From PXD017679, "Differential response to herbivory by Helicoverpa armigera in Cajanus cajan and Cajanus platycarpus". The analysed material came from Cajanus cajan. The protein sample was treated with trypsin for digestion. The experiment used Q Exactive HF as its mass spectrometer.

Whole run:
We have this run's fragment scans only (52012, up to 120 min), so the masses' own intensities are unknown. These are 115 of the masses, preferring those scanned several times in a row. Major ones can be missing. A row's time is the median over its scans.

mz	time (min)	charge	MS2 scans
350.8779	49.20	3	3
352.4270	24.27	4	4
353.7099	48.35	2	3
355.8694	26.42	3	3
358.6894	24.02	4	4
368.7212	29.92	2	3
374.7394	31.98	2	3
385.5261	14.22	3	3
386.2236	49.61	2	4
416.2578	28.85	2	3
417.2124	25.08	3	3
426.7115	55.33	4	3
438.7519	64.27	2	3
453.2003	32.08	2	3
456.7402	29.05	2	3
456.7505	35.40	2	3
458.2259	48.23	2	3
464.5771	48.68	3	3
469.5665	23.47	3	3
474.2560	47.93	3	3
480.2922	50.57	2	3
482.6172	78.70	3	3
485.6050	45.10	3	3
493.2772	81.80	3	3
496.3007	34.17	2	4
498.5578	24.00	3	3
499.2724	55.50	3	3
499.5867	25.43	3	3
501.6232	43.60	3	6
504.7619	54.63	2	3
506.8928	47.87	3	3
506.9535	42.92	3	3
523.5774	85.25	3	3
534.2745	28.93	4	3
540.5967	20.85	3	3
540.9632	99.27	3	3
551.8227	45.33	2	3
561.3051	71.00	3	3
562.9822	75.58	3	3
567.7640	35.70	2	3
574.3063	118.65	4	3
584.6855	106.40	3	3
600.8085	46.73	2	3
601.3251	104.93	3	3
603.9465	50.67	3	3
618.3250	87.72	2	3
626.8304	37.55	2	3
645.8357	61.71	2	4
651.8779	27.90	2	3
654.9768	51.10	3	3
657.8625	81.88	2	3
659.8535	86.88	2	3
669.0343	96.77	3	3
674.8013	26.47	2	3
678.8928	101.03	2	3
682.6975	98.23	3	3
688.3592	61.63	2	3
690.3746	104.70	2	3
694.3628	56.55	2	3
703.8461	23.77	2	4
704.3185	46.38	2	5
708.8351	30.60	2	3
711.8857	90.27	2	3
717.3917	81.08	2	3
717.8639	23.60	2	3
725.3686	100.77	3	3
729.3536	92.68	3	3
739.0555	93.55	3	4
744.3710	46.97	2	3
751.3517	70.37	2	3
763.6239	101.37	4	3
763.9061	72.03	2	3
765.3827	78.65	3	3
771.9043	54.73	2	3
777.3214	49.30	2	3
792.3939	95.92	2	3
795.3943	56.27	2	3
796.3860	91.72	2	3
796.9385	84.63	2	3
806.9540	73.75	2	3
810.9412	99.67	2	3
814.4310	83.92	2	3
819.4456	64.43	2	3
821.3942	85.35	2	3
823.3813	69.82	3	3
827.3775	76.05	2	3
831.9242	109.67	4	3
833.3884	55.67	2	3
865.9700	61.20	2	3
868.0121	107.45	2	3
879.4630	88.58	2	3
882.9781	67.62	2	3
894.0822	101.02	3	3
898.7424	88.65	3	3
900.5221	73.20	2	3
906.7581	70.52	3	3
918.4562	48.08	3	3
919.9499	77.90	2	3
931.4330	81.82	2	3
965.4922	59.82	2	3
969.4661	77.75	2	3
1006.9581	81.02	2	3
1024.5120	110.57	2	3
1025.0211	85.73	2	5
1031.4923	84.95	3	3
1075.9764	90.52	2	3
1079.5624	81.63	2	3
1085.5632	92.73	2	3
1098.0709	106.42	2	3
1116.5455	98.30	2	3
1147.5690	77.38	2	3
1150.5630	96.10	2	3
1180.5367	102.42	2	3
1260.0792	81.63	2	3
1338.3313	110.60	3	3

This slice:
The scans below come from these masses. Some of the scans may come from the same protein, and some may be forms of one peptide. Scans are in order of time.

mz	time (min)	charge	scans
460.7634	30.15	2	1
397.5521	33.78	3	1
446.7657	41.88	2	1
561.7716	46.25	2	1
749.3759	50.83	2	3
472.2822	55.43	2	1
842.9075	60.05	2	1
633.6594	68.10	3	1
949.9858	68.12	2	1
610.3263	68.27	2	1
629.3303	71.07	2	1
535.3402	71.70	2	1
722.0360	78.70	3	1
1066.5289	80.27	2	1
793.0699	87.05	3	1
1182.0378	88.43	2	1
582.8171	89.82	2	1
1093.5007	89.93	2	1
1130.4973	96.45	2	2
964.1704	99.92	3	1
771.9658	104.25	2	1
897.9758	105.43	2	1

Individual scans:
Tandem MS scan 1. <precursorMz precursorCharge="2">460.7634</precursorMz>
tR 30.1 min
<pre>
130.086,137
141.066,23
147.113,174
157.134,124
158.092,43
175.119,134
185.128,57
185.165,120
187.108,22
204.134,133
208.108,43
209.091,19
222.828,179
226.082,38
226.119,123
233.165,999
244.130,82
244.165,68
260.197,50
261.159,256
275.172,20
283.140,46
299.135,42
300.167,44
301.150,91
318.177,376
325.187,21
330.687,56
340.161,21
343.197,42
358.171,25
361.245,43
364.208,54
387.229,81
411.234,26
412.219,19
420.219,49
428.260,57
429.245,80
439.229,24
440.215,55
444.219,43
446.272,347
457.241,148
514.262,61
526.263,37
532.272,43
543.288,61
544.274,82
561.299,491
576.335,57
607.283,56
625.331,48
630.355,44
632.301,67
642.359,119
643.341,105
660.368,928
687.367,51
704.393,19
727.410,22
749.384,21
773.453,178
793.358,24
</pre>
Fragment matches:
  147.11 y1 +K
  204.13 y2 +G
  318.18 y3 +N
  446.27 y4 +K
  561.30 y5 +D
  660.37 y6 +V
  330.69 y6++
  773.45 y7 +L
  387.23 y7++
  261.16 b2 +FL
  130.09 y1-NH3
  187.11 y2-NH3
  300.17 y3-H2O
  301.15 y3-NH3
  428.26 y4-H2O
  429.25 y4-NH3
  543.29 y5-H2O
  544.27 y5-NH3
  642.36 y6-H2O
  643.34 y6-NH3
  457.24 b4-H2O
  233.17 a2
  244.13 DK internal
  343.20 VDK internal
  358.17 DKN internal
Peptide: FLVDKNGK [very high]
From: Glutathione peroxidase (KK1_046315, A0A151QRF3)

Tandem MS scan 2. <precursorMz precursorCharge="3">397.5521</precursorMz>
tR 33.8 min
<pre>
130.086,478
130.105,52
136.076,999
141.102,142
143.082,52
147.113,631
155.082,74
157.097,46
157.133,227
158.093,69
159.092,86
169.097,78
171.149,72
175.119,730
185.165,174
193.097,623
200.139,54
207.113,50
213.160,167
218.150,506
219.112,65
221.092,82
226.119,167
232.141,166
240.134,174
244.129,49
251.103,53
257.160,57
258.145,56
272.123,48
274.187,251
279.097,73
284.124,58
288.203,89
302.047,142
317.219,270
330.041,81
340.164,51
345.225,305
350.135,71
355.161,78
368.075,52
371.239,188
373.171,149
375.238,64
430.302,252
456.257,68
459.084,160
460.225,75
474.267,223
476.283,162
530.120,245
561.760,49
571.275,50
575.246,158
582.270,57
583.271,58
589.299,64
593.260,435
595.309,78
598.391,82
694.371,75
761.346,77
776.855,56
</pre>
Fragment matches:
  147.11 y1 +K
  218.15 y2 +A
  317.22 y3 +V
  430.30 y4 +I
  598.39 y6 +PA
  221.09 b2 +GY
  350.14 b3 +E
  593.26 b5 +KD
  761.35 b7 +PA
  130.09 y1-NH3
  200.14 y2-H2O
  575.25 b5-H2O
  193.10 a2
  141.10 PA-CO internal
  169.10 PA internal
  185.17 IV-CO internal
  213.16 IV internal
  240.13 EK-H2O internal
  244.13 KD internal
  258.15 EK internal
  284.12 DPA internal
  355.16 EKD-H2O internal
  373.17 EKD internal
  136.08 imm. Y
Peptide: GYEKDPAIVAK [very high]
From: Signal recognition particle receptor subunit alpha isogeny (KK1_022835, A0A151T068)

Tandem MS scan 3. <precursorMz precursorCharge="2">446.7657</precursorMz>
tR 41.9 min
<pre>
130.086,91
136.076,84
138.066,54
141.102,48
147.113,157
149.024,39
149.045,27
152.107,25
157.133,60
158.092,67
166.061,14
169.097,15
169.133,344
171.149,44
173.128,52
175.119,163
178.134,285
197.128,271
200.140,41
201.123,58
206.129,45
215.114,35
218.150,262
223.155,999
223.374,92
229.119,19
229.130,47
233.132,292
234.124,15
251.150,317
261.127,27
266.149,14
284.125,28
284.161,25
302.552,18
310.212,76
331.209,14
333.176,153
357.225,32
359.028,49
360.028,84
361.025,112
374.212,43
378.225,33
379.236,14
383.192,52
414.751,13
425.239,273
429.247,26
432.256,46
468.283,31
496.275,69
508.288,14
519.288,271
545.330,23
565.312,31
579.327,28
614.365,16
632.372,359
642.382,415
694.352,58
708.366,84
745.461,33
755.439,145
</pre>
Fragment matches:
  147.11 y1 +K
  218.15 y2 +A
  333.18 y3 +D
  545.33 y5 +VI
  642.38 y6 +P
  251.15 b2 +HI
  130.09 y1-NH3
  200.14 y2-H2O
  201.12 y2-NH3
  223.16 a2
  310.21 IPV internal
  425.24 PVID internal
  496.28 PVIDA internal
Peptide: HIPVIDAK [moderate]
From: CBS domain-containing protein (KK1_010831, A0A151TX05), if the peptide is right

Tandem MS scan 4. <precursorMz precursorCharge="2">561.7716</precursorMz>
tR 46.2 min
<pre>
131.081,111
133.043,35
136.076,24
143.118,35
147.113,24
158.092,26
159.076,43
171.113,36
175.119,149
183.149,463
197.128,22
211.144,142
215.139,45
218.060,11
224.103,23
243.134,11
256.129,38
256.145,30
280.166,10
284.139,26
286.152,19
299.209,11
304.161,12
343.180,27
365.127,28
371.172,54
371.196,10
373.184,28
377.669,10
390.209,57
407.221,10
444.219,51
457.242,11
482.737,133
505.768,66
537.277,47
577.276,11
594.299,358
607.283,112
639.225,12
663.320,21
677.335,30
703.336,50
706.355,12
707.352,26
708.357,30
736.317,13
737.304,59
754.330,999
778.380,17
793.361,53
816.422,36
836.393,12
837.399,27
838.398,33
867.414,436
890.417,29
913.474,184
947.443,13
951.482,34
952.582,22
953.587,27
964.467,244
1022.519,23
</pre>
Fragment matches:
  175.12 y1 +R
  390.21 y3 +SQ
  537.28 y4 +F
  594.30 y5 +G
  754.33 y6 +C(cam)
  377.67 y6++
  867.41 y7 +L
  964.47 y8 +P
  482.74 y8++
  159.08 b2 +SA
  256.13 b3 +P
  158.09 y1-NH3
  286.15 y2-NH3
  373.18 y3-NH3
  577.28 y5-NH3
  736.32 y6-H2O
  737.30 y6-NH3
  947.44 y8-NH3
  131.08 a2
  183.15 PL-CO internal
  211.14 PL internal
  218.06 C(cam)G internal
  365.13 C(cam)GF internal
  371.17 PLC(cam) internal
  133.04 imm. C(cam)
Peptide: SAPLC(cam)GFSQR [very high]
From: Glutaredoxin domain-containing protein (KK1_029195, A0A151S2N9)

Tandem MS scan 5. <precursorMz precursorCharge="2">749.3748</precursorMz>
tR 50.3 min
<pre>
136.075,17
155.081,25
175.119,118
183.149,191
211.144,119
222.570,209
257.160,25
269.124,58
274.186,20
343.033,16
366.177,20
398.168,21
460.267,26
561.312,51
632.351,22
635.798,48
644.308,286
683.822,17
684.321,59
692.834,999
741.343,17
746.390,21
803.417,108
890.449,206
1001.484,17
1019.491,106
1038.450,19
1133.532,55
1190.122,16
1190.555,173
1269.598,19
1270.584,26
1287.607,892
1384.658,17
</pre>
Fragment matches:
  175.12 y1 +R
  274.19 y2 +V
  460.27 y3 +W
  561.31 y4 +T
  632.35 y5 +A
  746.39 y6 +N
  803.42 y7 +G
  890.45 y8 +S
  1019.49 y9 +E
  1133.53 y10 +N
  1190.56 y11 +G
  1287.61 y12 +P
  644.31 y12++
  1384.66 y13 +P
  692.83 y13++
  211.14 b2 +IP
  257.16 y2-NH3
  1001.48 y9-H2O
  1269.60 y12-H2O
  1270.58 y12-NH3
  635.80 y12-NH3++
  683.82 y13-H2O++
  684.32 y13-NH3++
  183.15 a2
  155.08 PG internal
  269.12 PGN internal
  366.18 PPGN internal
  398.17 PGNE internal
Peptide: IPPGNESGNATWVR [very high]
From: Glutaredoxin domain-containing protein (KK1_029195, A0A151S2N9)

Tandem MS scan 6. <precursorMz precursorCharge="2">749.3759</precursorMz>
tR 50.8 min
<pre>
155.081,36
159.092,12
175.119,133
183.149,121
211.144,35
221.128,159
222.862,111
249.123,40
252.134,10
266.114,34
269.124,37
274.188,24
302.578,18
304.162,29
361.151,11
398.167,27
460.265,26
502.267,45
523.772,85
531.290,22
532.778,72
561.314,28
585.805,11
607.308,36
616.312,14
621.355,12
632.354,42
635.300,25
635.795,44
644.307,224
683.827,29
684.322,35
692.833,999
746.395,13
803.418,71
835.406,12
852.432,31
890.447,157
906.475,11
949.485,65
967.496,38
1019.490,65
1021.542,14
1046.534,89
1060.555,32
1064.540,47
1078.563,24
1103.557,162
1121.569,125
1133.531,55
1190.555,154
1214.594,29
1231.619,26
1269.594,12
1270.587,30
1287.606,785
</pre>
The same precursor as scan 5. The peaks in common include scan 5's y7, y8, y9, y10, y11, y12, y12++ and y13++.
Fragment matches:
  175.12 y1 +R
  274.19 y2 +V
  460.27 y3 +W
  561.31 y4 +T
  632.35 y5 +A
  746.40 y6 +N
  803.42 y7 +G
  890.45 y8 +S
  1019.49 y9 +E
  1133.53 y10 +N
  1190.56 y11 +G
  1287.61 y12 +P
  644.31 y12++
  692.83 y13++ +P
  211.14 b2 +IP
  1269.59 y12-H2O
  1270.59 y12-NH3
  635.30 y12-H2O++
  635.80 y12-NH3++
  683.83 y13-H2O++
  684.32 y13-NH3++
  183.15 a2
  155.08 PG internal
  252.13 PPG internal
  269.12 PGN internal
  398.17 PGNE internal
  159.09 imm. W
Peptide: IPPGNESGNATWVR [very high]
From: Glutaredoxin domain-containing protein (KK1_029195, A0A151S2N9)

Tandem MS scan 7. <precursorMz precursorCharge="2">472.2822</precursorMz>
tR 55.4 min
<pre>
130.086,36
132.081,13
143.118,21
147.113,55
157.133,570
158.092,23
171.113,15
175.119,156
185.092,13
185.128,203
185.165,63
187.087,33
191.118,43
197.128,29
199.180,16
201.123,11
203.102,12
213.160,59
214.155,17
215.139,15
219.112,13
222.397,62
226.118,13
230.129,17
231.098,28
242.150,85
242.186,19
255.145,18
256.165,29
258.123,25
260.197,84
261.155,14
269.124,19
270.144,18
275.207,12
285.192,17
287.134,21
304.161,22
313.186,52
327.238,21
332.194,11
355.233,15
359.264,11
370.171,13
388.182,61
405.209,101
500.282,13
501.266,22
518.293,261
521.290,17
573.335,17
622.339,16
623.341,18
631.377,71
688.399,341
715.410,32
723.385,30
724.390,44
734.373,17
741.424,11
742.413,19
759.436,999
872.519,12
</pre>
Fragment matches:
  175.12 y1 +R
  304.16 y2 +E
  405.21 y3 +T
  518.29 y4 +I
  631.38 y5 +I
  688.40 y6 +G
  759.44 y7 +A
  872.52 y8 +I
  185.13 b2 +AI
  256.17 b3 +A
  313.19 b4 +G
  158.09 y1-NH3
  287.13 y2-NH3
  388.18 y3-NH3
  500.28 y4-H2O
  501.27 y4-NH3
  741.42 y7-H2O
  742.41 y7-NH3
  157.13 a2
  285.19 a4
  143.12 GI-CO internal
  171.11 GI internal
  197.13 IT-H2O internal
  203.10 TE-CO internal
  215.14 IT internal
  231.10 TE internal
  242.15 IAG internal
  355.23 IAGI internal
Peptide: AIAGIITER [very high]
From: CBS domain-containing protein (KK1_010831, A0A151TX05)

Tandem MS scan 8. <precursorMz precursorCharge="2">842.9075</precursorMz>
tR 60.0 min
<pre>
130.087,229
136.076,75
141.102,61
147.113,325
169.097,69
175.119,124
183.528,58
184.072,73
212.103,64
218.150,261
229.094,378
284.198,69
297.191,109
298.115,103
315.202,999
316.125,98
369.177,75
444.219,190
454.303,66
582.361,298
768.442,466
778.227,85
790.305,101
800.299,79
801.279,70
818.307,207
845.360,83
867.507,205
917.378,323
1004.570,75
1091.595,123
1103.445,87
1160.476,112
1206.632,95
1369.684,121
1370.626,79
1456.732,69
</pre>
Fragment matches:
  147.11 y1 +K
  218.15 y2 +A
  315.20 y3 +P
  582.36 y6 +GPL
  768.44 y7 +W
  867.51 y8 +V
  1004.57 y9 +H
  1091.60 y10 +S
  1206.63 y11 +D
  1369.68 y12 +Y
  1456.73 y13 +S
  229.09 b2 +NN
  316.13 b3 +S
  818.31 b7
  917.38 b8 +V
  1103.45 b9 +W
  1160.48 b10 +G
  1370.63 b12 +PL
  130.09 y1-NH3
  297.19 y3-H2O
  298.12 b3-H2O
  800.30 b7-H2O
  801.28 b7-NH3
  141.10 PA-CO internal
  169.10 PA internal
  136.08 imm. Y
Peptide: NNSYDSHVWGPLPAK [very high]
From: signal peptidase I (KK1_016119, A0A151T3K0)

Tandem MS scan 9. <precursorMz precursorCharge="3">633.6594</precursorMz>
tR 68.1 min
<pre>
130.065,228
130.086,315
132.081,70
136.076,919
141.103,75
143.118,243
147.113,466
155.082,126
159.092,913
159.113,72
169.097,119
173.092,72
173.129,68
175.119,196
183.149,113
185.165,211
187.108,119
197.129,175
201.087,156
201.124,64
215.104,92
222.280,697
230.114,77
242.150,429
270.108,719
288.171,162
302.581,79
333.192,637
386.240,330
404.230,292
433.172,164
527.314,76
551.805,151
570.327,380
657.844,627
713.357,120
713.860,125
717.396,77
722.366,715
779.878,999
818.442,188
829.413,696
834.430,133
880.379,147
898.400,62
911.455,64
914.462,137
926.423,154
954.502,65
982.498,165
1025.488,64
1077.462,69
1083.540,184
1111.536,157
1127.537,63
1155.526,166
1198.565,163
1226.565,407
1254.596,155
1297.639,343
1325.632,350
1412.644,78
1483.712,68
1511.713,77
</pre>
Fragment matches:
  147.11 y1 +K
  333.19 y2 +W
  404.23 y3 +A
  551.81 y9++
  657.84 y11++ +PD
  722.37 y12++ +E
  779.88 y13++ +D
  829.41 y14++ +V
  914.46 y16++ +GI
  242.15 b3 +AGI
  130.09 y1-NH3
  713.36 y12-H2O++
  173.09 EA-CO internal
  187.11 VD-CO internal
  201.09 EA internal
  215.10 VD internal
  230.11 TQ internal
  159.09 imm. W
  713.86 y12-H2O++ iso1
Peptide: AGIVDEPDREALTQAWK [very high]
From: Glutaredoxin domain-containing protein (KK1_029195, A0A151S2N9)

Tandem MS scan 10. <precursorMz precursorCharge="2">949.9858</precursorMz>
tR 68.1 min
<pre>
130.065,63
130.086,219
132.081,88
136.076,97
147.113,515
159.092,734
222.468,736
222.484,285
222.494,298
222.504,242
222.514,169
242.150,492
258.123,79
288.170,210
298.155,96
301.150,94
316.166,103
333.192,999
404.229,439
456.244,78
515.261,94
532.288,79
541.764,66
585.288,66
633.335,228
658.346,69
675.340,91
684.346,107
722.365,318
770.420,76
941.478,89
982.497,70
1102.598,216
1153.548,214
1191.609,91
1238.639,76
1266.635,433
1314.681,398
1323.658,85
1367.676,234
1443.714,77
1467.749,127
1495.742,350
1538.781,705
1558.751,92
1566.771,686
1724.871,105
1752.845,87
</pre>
Same neutral mass as scan 9, at another charge and at about the same time. Shared peaks include that scan's b3, y1, y2, y3 and y12++.
Fragment matches:
  147.11 y1 +K
  333.19 y2 +W
  404.23 y3 +A
  532.29 y4 +Q
  633.34 y5 +T
  1102.60 y9
  1314.68 y11 +PD
  1443.71 y12 +E
  722.37 y12++
  1558.75 y13 +D
  242.15 b3 +AGI
  456.24 b5 +VD
  585.29 b6 +E
  541.76 b10++
  1153.55 b11 +A
  1266.64 b12 +L
  1367.68 b13 +T
  684.35 b13++
  1495.74 b14 +Q
  1566.77 b15 +A
  1752.85 b16 +W
  130.09 y1-NH3
  316.17 y2-NH3
  515.26 y4-NH3
  675.34 b13-H2O++
  1238.64 a12
  1467.75 a14
  1538.78 a15
  941.48 precursor-NH3++
  258.12 AW internal
  301.15 TQA internal
  159.09 imm. W
Peptide: AGIVDEPDREALTQAWK [very high]
From: Glutaredoxin domain-containing protein (KK1_029195, A0A151S2N9)

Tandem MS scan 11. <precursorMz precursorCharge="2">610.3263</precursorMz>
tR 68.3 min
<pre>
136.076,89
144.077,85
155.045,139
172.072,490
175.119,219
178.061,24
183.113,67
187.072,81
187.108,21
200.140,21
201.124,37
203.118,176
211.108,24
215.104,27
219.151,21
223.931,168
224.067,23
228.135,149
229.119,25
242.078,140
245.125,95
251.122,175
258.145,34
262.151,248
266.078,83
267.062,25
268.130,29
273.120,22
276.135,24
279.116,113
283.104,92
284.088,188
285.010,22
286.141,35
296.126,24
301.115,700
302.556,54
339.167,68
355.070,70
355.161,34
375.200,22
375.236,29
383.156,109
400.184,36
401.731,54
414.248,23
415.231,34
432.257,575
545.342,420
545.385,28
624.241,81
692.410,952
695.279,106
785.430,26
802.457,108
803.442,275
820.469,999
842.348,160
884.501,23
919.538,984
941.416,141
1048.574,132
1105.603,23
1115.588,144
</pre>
Fragment matches:
  175.12 y1 +R
  262.15 y2 +S
  375.24 y3 +L
  432.26 y4 +G
  545.34 y5 +I
  692.41 y6 +F
  820.47 y7 +Q
  919.54 y8 +V
  1048.57 y9 +E
  1105.60 y10 +G
  172.07 b2 +NG
  301.12 b3 +E
  400.18 b4 +V
  245.13 y2-NH3
  414.25 y4-H2O
  415.23 y4-NH3
  802.46 y7-H2O
  803.44 y7-NH3
  401.73 y7-H2O++
  155.05 b2-NH3
  283.10 b3-H2O
  284.09 b3-NH3
  383.16 b4-NH3
  144.08 a2
  273.12 a3
  183.11 LS-H2O internal
  187.07 GE internal
  200.14 VQ-CO internal
  201.12 LS internal
  211.11 EV-H2O internal
  228.14 VQ internal
  229.12 EV internal
  258.15 GLS internal
  268.13 GEV-H2O internal
  276.14 QF internal
  286.14 GEV internal
  375.20 VQF internal
Peptide: NGEVQFIGLSR [very high]
From: Glutaredoxin domain-containing protein (KK1_029195, A0A151S2N9)
Another precursor seems to contribute: FMVFAC(cam)SDSR, 2+, precursor 610.27. Ions: b2 279.12, y5 624.24, y6 695.28, y7 842.35, y8 941.42

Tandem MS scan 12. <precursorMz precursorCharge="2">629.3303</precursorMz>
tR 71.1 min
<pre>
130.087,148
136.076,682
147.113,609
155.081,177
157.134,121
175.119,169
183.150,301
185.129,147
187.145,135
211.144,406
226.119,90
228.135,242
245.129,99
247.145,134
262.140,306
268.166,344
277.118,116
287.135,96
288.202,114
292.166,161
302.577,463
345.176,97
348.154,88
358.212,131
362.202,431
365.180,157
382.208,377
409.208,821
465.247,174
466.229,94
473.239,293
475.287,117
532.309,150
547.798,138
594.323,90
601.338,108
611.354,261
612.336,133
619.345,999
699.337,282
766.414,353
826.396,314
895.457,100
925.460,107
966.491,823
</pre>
Fragment matches:
  147.11 y1 +K
  262.14 y2 +D
  409.21 y3 +F
  619.35 y5 +PI
  766.41 y6 +F
  895.46 y7 +E
  966.49 y8 +A
  547.80 y9++ +K
  292.17 b2 +YK
  130.09 y1-NH3
  601.34 y5-H2O
  183.15 PI-CO internal
  211.14 PI internal
  245.13 FP internal
  277.12 EF internal
  348.15 AEF internal
  358.21 FPI internal
  473.24 PIFD internal
  136.08 imm. Y
Peptide: YKAEFPIFDK [very high]
From: Glutathione peroxidase (KK1_046315, A0A151QRF3)

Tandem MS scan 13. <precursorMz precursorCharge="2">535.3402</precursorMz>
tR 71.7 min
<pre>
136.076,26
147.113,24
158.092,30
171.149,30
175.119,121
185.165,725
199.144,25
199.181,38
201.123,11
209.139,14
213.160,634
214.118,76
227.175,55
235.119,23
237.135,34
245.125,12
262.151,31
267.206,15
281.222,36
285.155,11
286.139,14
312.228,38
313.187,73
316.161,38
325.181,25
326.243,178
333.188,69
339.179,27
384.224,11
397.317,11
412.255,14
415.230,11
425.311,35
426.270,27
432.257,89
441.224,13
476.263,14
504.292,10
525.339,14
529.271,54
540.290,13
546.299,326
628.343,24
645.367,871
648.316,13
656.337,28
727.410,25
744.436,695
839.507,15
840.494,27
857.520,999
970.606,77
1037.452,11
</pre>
Fragment matches:
  175.12 y1 +R
  262.15 y2 +S
  333.19 y3 +A
  432.26 y4 +V
  546.30 y5 +N
  645.37 y6 +V
  744.44 y7 +V
  857.52 y8 +L
  970.61 y9 +L
  213.16 b2 +VL
  326.24 b3 +L
  425.31 b4 +V
  158.09 y1-NH3
  245.13 y2-NH3
  316.16 y3-NH3
  415.23 y4-NH3
  529.27 y5-NH3
  628.34 y6-NH3
  727.41 y7-NH3
  839.51 y8-H2O
  840.49 y8-NH3
  185.17 a2
  397.32 a4
  171.15 VV-CO internal
  199.14 VV internal
  199.18 LL-CO internal
  214.12 VN internal
  227.18 LL internal
  285.16 NVA internal
  312.23 LVV internal
  313.19 VVN internal
  384.22 VNVA internal
  412.26 VVNV internal
  426.27 LVVN internal
Peptide: VLLVVNVASR [very high]
From: Glutathione peroxidase (KK1_046315, A0A151QRF3)

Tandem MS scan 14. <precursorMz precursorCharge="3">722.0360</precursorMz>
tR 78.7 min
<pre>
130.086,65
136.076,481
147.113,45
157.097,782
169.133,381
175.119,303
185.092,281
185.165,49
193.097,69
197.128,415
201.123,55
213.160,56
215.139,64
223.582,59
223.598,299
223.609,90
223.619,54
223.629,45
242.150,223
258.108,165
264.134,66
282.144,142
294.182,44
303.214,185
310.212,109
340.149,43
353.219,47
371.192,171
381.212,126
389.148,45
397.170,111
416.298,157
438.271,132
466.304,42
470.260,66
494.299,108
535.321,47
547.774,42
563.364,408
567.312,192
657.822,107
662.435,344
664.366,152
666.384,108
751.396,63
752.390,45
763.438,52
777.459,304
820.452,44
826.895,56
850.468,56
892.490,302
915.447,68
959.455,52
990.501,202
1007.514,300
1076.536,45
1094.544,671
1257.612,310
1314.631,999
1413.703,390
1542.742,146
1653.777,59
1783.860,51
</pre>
Fragment matches:
  175.12 y1 +R
  303.21 y2 +K
  416.30 y3 +I
  563.36 y4 +F
  662.44 y5 +V
  777.46 y6 +D
  892.49 y7 +D
  1007.51 y8 +D
  1094.54 y9 +S
  547.77 y9++
  1257.61 y10 +Y
  1314.63 y11 +G
  657.82 y11++
  1413.70 y12 +V
  1542.74 y13 +E
  1783.86 y15 +LQ
  990.50 y17++ +PV
  185.09 b2 +SP
  282.14 b3 +P
  381.21 b4 +V
  494.30 b5 +L
  751.40 b7 +QE
  850.47 b8 +V
  1076.54 y9-H2O
  1653.78 y14-NH3
  826.90 y14-H2O++
  264.13 b3-H2O
  157.10 a2
  353.22 a4
  466.30 a5
  169.13 PV-CO internal
  185.17 VL-CO internal
  197.13 PV internal
  213.16 VL internal
  242.15 LQ internal
  258.11 QE internal
  294.18 PPV internal
  310.21 PVL internal
  371.19 LQE internal
  438.27 PVLQ internal
  470.26 VLQE internal
  535.32 PPVLQ internal
  567.31 PVLQE internal
  664.37 PPVLQE internal
  666.38 PVLQEV internal
  136.08 imm. Y
Peptide: SPPVLQEVGYSDDDVFIKR [very high]
From: signal peptidase I (KK1_016119, A0A151T3K0)

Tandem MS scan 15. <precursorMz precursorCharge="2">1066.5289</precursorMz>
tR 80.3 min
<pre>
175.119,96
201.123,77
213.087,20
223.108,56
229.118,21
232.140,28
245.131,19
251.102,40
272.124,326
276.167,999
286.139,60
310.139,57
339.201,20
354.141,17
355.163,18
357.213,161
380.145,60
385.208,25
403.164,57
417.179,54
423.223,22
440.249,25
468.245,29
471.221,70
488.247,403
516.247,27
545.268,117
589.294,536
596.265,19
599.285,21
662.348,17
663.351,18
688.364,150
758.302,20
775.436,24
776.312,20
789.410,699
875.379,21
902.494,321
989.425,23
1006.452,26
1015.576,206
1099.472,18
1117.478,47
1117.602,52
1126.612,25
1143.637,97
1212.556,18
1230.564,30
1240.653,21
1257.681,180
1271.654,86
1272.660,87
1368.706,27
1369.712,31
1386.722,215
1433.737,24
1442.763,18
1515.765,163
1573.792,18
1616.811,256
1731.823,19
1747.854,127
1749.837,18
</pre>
Fragment matches:
  175.12 y1 +R
  276.17 y2 +T
  488.25 y4 +PD
  589.29 y5 +T
  688.36 y6 +V
  789.41 y7 +T
  902.49 y8 +I
  1015.58 y9 +L
  1143.64 y10 +Q
  1257.68 y11 +N
  1386.72 y12 +E
  1515.77 y13 +E
  1616.81 y14 +T
  1747.85 y15 +M
  272.12 b3 +VGD
  385.21 b4 +I
  516.25 b5 +M
  875.38 b8 +TEE
  989.43 b9 +N
  1117.48 b10 +Q
  1230.56 b11 +L
  471.22 y4-NH3
  1126.61 y10-NH3
  1240.65 y11-NH3
  1368.71 y12-H2O
  599.29 b6-H2O
  1099.47 b10-H2O
  1212.56 b11-H2O
  357.21 a4
  201.12 TV internal
  213.09 PD internal
  229.12 DI internal
  245.13 IM internal
  286.14 GDI internal
  417.18 GDIM internal
  1369.71 y12-H2O iso1
Peptide: VGDIMTEENQLITVTPDTR [very high]
From: CBS domain-containing protein (KK1_010831, A0A151TX05)

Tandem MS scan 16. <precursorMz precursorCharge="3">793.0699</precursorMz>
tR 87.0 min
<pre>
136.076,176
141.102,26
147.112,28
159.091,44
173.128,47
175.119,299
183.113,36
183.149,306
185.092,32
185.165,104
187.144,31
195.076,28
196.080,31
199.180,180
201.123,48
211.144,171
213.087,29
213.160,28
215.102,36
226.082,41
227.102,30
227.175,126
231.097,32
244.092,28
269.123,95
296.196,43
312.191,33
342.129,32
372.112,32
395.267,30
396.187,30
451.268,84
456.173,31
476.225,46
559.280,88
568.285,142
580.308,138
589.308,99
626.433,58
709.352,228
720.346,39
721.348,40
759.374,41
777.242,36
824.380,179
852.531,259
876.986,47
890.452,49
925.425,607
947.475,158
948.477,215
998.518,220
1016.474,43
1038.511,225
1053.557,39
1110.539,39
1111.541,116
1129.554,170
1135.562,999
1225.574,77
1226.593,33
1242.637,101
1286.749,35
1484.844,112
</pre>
Fragment matches:
  175.12 y1 +R
  451.27 y3 +YI
  580.31 y4 +E
  709.35 y5 +E
  824.38 y6 +D
  925.43 y7 +T
  1038.51 y8 +L
  1135.56 y9 +P
  568.29 y9++
  947.48 y16++
  227.18 b2 +LL
  998.52 b9
  1129.55 b10 +M
  1242.64 b11 +L
  559.28 y9-H2O++
  1111.54 b10-H2O
  890.45 b16-H2O++
  199.18 a2
  183.15 LP-CO internal
  211.14 LP internal
  215.10 VD internal
  312.19 PLT internal
  136.08 imm. Y
Peptide: LLEQGDKVDMLPLTDEEYIR [very high]
From: Trafficking protein particle complex subunit 11 (KK1_032652, A0A151RTC0)
Another precursor seems to contribute: LVTVVNPGNPTGTYIPEPLLKR, 3+, precursor 793.45. Ions: b2 213.16, y5 626.43, y7 852.53, y11 1286.75, y13 1484.84

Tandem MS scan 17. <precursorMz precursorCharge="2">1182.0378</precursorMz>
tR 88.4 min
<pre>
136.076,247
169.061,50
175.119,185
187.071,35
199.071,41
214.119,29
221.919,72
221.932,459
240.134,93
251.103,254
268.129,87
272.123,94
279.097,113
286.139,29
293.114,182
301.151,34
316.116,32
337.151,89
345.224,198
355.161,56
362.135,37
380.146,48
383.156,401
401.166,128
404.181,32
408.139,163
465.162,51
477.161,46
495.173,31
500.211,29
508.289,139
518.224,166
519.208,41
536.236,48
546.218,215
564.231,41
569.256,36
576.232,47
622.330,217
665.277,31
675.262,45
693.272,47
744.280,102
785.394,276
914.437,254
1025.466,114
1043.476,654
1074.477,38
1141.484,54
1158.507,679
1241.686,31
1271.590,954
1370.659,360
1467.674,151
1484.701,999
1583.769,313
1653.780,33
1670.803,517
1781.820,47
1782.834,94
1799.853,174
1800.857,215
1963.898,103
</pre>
Fragment matches:
  175.12 y1 +R
  345.22 y3 +GL
  508.29 y4 +Y
  622.33 y5 +N
  785.39 y6 +Y
  914.44 y7 +E
  1043.48 y8 +E
  1158.51 y9 +D
  1271.59 y10 +L
  1370.66 y11 +V
  1484.70 y12 +N
  1583.77 y13 +V
  1670.80 y14 +S
  1799.85 y15 +E
  187.07 b2 +EG
  286.14 b3 +V
  401.17 b4 +D
  564.23 b5 +Y
  693.27 b6 +E
  1025.47 y8-H2O
  1141.48 y9-NH3
  1467.67 y12-NH3
  1653.78 y14-NH3
  1781.82 y15-H2O
  169.06 b2-H2O
  268.13 b3-H2O
  383.16 b4-H2O
  546.22 b5-H2O
  675.26 b6-H2O
  1074.48 b10-H2O
  536.24 a5
  665.28 a6
  214.12 VN internal
  251.10 DY-CO internal
  272.12 GVD internal
  279.10 DY internal
  293.11 YE internal
  301.15 SVN internal
  362.14 YES-H2O internal
  380.15 YES internal
  408.14 DYE internal
  495.17 DYES internal
  136.08 imm. Y
  1782.83 y15-H2O iso1
  1800.86 y15 iso1
Peptide: EGVDYESVNVLDEEYNYGLR [very high]
From: Glutaredoxin domain-containing protein (KK1_029195, A0A151S2N9)

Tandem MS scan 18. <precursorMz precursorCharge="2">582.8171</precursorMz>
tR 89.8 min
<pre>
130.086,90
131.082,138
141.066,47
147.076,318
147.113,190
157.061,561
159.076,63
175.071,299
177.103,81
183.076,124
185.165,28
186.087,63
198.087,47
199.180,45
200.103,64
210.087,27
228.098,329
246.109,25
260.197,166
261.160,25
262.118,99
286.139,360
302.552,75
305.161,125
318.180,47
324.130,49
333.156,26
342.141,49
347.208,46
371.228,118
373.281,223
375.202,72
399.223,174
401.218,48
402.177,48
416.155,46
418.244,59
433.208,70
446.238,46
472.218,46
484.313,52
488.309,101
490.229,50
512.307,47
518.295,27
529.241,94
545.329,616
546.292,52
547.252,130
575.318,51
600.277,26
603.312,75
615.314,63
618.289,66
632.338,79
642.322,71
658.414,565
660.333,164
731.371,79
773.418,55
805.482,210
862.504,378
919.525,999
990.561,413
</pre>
Fragment matches:
  147.11 y1 +K
  260.20 y2 +I
  373.28 y3 +L
  488.31 y4 +D
  545.33 y5 +G
  658.41 y6 +L
  805.48 y7 +F
  862.50 y8 +G
  919.53 y9 +G
  990.56 y10 +A
  175.07 b2 +SS
  246.11 b3 +A
  130.09 y1-NH3
  157.06 b2-H2O
  228.10 b3-H2O
  342.14 b5-H2O
  147.08 a2
  131.08 SA-CO internal
  141.07 SA-H2O internal
  159.08 SA internal
  186.09 AGG internal
  261.16 FL internal
  262.12 GGF internal
  286.14 LGD internal
  318.18 GFL internal
  333.16 AGGF internal
  375.20 GGFL internal
  399.22 LGDL internal
  433.21 FLGD internal
Peptide: SSAGGFLGDLIK [very high]
From: Glutathione peroxidase (KK1_046315, A0A151QRF3)

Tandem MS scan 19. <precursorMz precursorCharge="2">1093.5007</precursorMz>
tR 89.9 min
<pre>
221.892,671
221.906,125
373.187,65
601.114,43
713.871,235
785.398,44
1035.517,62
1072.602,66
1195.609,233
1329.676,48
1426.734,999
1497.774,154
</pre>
Fragment matches:
  1072.60 y9
  1329.68 y11 +PC(cam)
  1426.73 y12 +P
  713.87 y12++
  1497.77 y13 +A
Peptide: NDGEDSAAPPC(cam)PMVVFINPR [low]
From: Diacylglycerol kinase (KK1_003690, A0A151SRN9), if the peptide is right

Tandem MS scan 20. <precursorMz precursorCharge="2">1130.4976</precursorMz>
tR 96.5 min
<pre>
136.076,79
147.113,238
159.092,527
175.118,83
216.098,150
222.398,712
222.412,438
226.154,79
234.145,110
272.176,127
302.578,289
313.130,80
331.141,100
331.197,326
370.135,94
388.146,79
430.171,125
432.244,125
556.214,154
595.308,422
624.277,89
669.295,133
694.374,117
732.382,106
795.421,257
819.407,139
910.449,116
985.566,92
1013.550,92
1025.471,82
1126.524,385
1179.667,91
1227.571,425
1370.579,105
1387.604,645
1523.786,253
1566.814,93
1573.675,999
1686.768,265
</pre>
Fragment matches:
  147.11 y1 +K
  432.24 y4 +DAV
  595.31 y5 +Y
  694.37 y6 +V
  795.42 y7 +T
  910.45 y8 +D
  1025.47 y9 +D
  1126.52 y10 +T
  1227.57 y11 +T
  1387.60 y12 +C(cam)
  1573.68 y13 +W
  1686.77 y14 +L
  388.15 b5
  1370.58 y12-NH3
  370.14 b5-H2O
  556.21 b6-H2O
  669.30 b7-H2O
  216.10 a3
  313.13 GSW-H2O internal
  331.14 GSW internal
  136.08 imm. Y
  159.09 imm. W
Peptide: GADGSWLWC(cam)TTDDTVYDAVK [very high]
From: CBS domain-containing protein (KK1_010831, A0A151TX05)

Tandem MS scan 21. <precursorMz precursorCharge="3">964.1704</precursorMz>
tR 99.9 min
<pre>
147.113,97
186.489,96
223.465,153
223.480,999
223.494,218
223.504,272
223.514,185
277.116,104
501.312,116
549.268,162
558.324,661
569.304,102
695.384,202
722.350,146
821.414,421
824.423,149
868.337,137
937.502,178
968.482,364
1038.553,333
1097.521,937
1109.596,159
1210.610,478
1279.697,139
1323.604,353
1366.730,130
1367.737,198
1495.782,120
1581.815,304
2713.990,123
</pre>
Fragment matches:
  147.11 y1 +K
  558.32 y5
  695.38 y6 +H
  824.42 y7 +E
  937.50 y8 +I
  1038.55 y9 +T
  1109.60 y10 +A
  1279.70 y12 +GL
  1366.73 y13 +S
  1581.82 y16 +SGA
  722.35 b6
  821.41 b7 +V
  968.48 b8 +F
  1097.52 b9 +E
  549.27 b9++
  1210.61 b10 +L
  277.12 FE internal
  1367.74 y13 iso1
Peptide: EIVHNEVFELVSGASGLATIEHPSNLK [very high]
From: Trafficking protein particle complex subunit 11 (KK1_032652, A0A151RTC0)

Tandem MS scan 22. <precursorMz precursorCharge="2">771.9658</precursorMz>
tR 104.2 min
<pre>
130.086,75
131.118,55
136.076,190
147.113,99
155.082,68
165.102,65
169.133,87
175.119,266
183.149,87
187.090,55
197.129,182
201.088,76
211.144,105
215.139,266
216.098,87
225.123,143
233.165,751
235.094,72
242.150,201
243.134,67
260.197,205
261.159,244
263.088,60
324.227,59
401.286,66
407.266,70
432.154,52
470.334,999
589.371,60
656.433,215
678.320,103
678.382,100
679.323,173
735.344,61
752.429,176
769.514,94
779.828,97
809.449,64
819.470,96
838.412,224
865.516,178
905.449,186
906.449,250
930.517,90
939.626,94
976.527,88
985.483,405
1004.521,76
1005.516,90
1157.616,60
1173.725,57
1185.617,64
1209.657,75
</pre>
Fragment matches:
  147.11 y1 +K
  260.20 y2 +L
  470.33 y4 +PI
  656.43 y6 +SV
  769.51 y7 +I
  939.63 y9 +GL
  1173.73 y11 +SF
  242.15 b2 +IQ
  130.09 y1-NH3
  225.12 b2-NH3
  324.23 PIL internal
Peptide: IQQSFGLISVPILK [very high]
From: Trafficking protein particle complex subunit 11 (KK1_032652, A0A151RTC0)

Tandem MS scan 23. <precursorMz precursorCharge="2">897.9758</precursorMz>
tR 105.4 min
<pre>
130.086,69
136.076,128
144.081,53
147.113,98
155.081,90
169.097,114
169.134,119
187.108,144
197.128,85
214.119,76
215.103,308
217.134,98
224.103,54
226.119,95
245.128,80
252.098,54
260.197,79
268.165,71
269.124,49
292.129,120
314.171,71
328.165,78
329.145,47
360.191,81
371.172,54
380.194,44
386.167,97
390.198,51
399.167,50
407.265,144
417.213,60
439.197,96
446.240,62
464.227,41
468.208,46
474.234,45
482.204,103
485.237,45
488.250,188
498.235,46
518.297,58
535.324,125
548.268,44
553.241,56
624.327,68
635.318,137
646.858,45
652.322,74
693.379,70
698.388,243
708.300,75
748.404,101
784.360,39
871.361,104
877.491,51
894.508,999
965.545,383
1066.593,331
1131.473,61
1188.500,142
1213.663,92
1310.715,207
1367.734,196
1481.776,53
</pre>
Fragment matches:
  147.11 y1 +K
  260.20 y2 +L
  407.27 y3 +F
  535.32 y4 +Q
  698.39 y5 +Y
  894.51 y7 +PV
  965.55 y8 +A
  1066.59 y9 +T
  1213.66 y10 +F
  1310.72 y11 +P
  1367.73 y12 +G
  1481.78 y13 +N
  215.10 b2 +VD
  314.17 b3 +V
  485.24 b5 +NG
  130.09 y1-NH3
  518.30 y4-NH3
  646.86 y11-H2O++
  468.21 b5-NH3
  187.11 a2
  155.08 GP internal
  169.10 AP internal
  169.13 PV-CO internal
  197.13 PV internal
  214.12 VN internal
  217.13 PF-CO internal
  245.13 PF internal
  268.17 APV internal
  269.12 NGP internal
  292.13 YQ internal
  329.15 DVN internal
  360.19 PVY internal
  386.17 DVNG internal
  417.21 PFTA internal
  439.20 YQF internal
  488.25 PVYQ internal
  635.32 PVYQF internal
  748.40 PVYQFL internal
  136.08 imm. Y
Peptide: VDVNGPFTAPVYQFLK [very high]
From: Glutathione peroxidase (KK1_046315, A0A151QRF3)

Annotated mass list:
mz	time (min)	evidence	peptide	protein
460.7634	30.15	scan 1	FLVDKNGK	Glutathione peroxidase (A0A151QRF3)
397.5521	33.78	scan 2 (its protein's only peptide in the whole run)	GYEKDPAIVAK	Signal recognition particle receptor subunit alpha isogeny (A0A151T068) (rests on one peptide)
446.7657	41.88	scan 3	HIPVIDAK (uncertain)	CBS domain-containing protein (A0A151TX05), if the peptide is right
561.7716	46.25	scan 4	SAPLC(cam)GFSQR	Glutaredoxin domain-containing protein (A0A151S2N9)
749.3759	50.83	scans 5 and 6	IPPGNESGNATWVR	Glutaredoxin domain-containing protein (A0A151S2N9)
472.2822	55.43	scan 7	AIAGIITER	CBS domain-containing protein (A0A151TX05)
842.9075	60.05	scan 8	NNSYDSHVWGPLPAK	signal peptidase I (A0A151T3K0)
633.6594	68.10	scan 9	AGIVDEPDREALTQAWK	Glutaredoxin domain-containing protein (A0A151S2N9)
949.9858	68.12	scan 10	AGIVDEPDREALTQAWK	Glutaredoxin domain-containing protein (A0A151S2N9)
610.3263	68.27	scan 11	NGEVQFIGLSR	Glutaredoxin domain-containing protein (A0A151S2N9)
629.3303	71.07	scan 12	YKAEFPIFDK	Glutathione peroxidase (A0A151QRF3)
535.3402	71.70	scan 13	VLLVVNVASR	Glutathione peroxidase (A0A151QRF3)
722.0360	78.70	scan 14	SPPVLQEVGYSDDDVFIKR	signal peptidase I (A0A151T3K0)
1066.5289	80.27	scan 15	VGDIMTEENQLITVTPDTR	CBS domain-containing protein (A0A151TX05)
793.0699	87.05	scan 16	LLEQGDKVDMLPLTDEEYIR	Trafficking protein particle complex subunit 11 (A0A151RTC0)
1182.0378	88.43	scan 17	EGVDYESVNVLDEEYNYGLR	Glutaredoxin domain-containing protein (A0A151S2N9)
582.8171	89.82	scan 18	SSAGGFLGDLIK	Glutathione peroxidase (A0A151QRF3)
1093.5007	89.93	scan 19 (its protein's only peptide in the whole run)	NDGEDSAAPPC(cam)PMVVFINPR (uncertain)	Diacylglycerol kinase (A0A151SRN9), if the peptide is right (rests on one peptide)
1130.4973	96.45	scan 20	GADGSWLWC(cam)TTDDTVYDAVK	CBS domain-containing protein (A0A151TX05)
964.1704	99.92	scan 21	EIVHNEVFELVSGASGLATIEHPSNLK	Trafficking protein particle complex subunit 11 (A0A151RTC0)
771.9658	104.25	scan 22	IQQSFGLISVPILK	Trafficking protein particle complex subunit 11 (A0A151RTC0)
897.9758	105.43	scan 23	VDVNGPFTAPVYQFLK	Glutathione peroxidase (A0A151QRF3)

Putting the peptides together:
- Scans 1, 12, 13, 18 and 23: 5 peptides of Glutathione peroxidase (KK1_046315, A0A151QRF3). These scans cover residues 101-110, 162-199 and 205-212 of its 229 residues.
- Scans 4, 5, 6, 9, 10, 11 and 17: 5 peptides of Glutaredoxin domain-containing protein (KK1_029195, A0A151S2N9). These scans cover residues 115-125, 147-163, 176-189, 234-243 and 251-270 of its 313 residues.
- Scans 7, 15 and 20: 3 peptides of CBS domain-containing protein (KK1_010831, A0A151TX05). These scans cover residues 66-85, 105-113 and 131-149 of its 205 residues. Scan 3 may belong here too.
- Scans 8 and 14: 2 peptides of signal peptidase I (KK1_016119, A0A151T3K0). These scans cover residues 166-184 and 238-252 of its 290 residues.
- Scans 16, 21 and 22: 3 peptides of Trafficking protein particle complex subunit 11 (KK1_032652, A0A151RTC0). These scans cover residues 27-46, 175-201 and 469-482 of its 811 residues.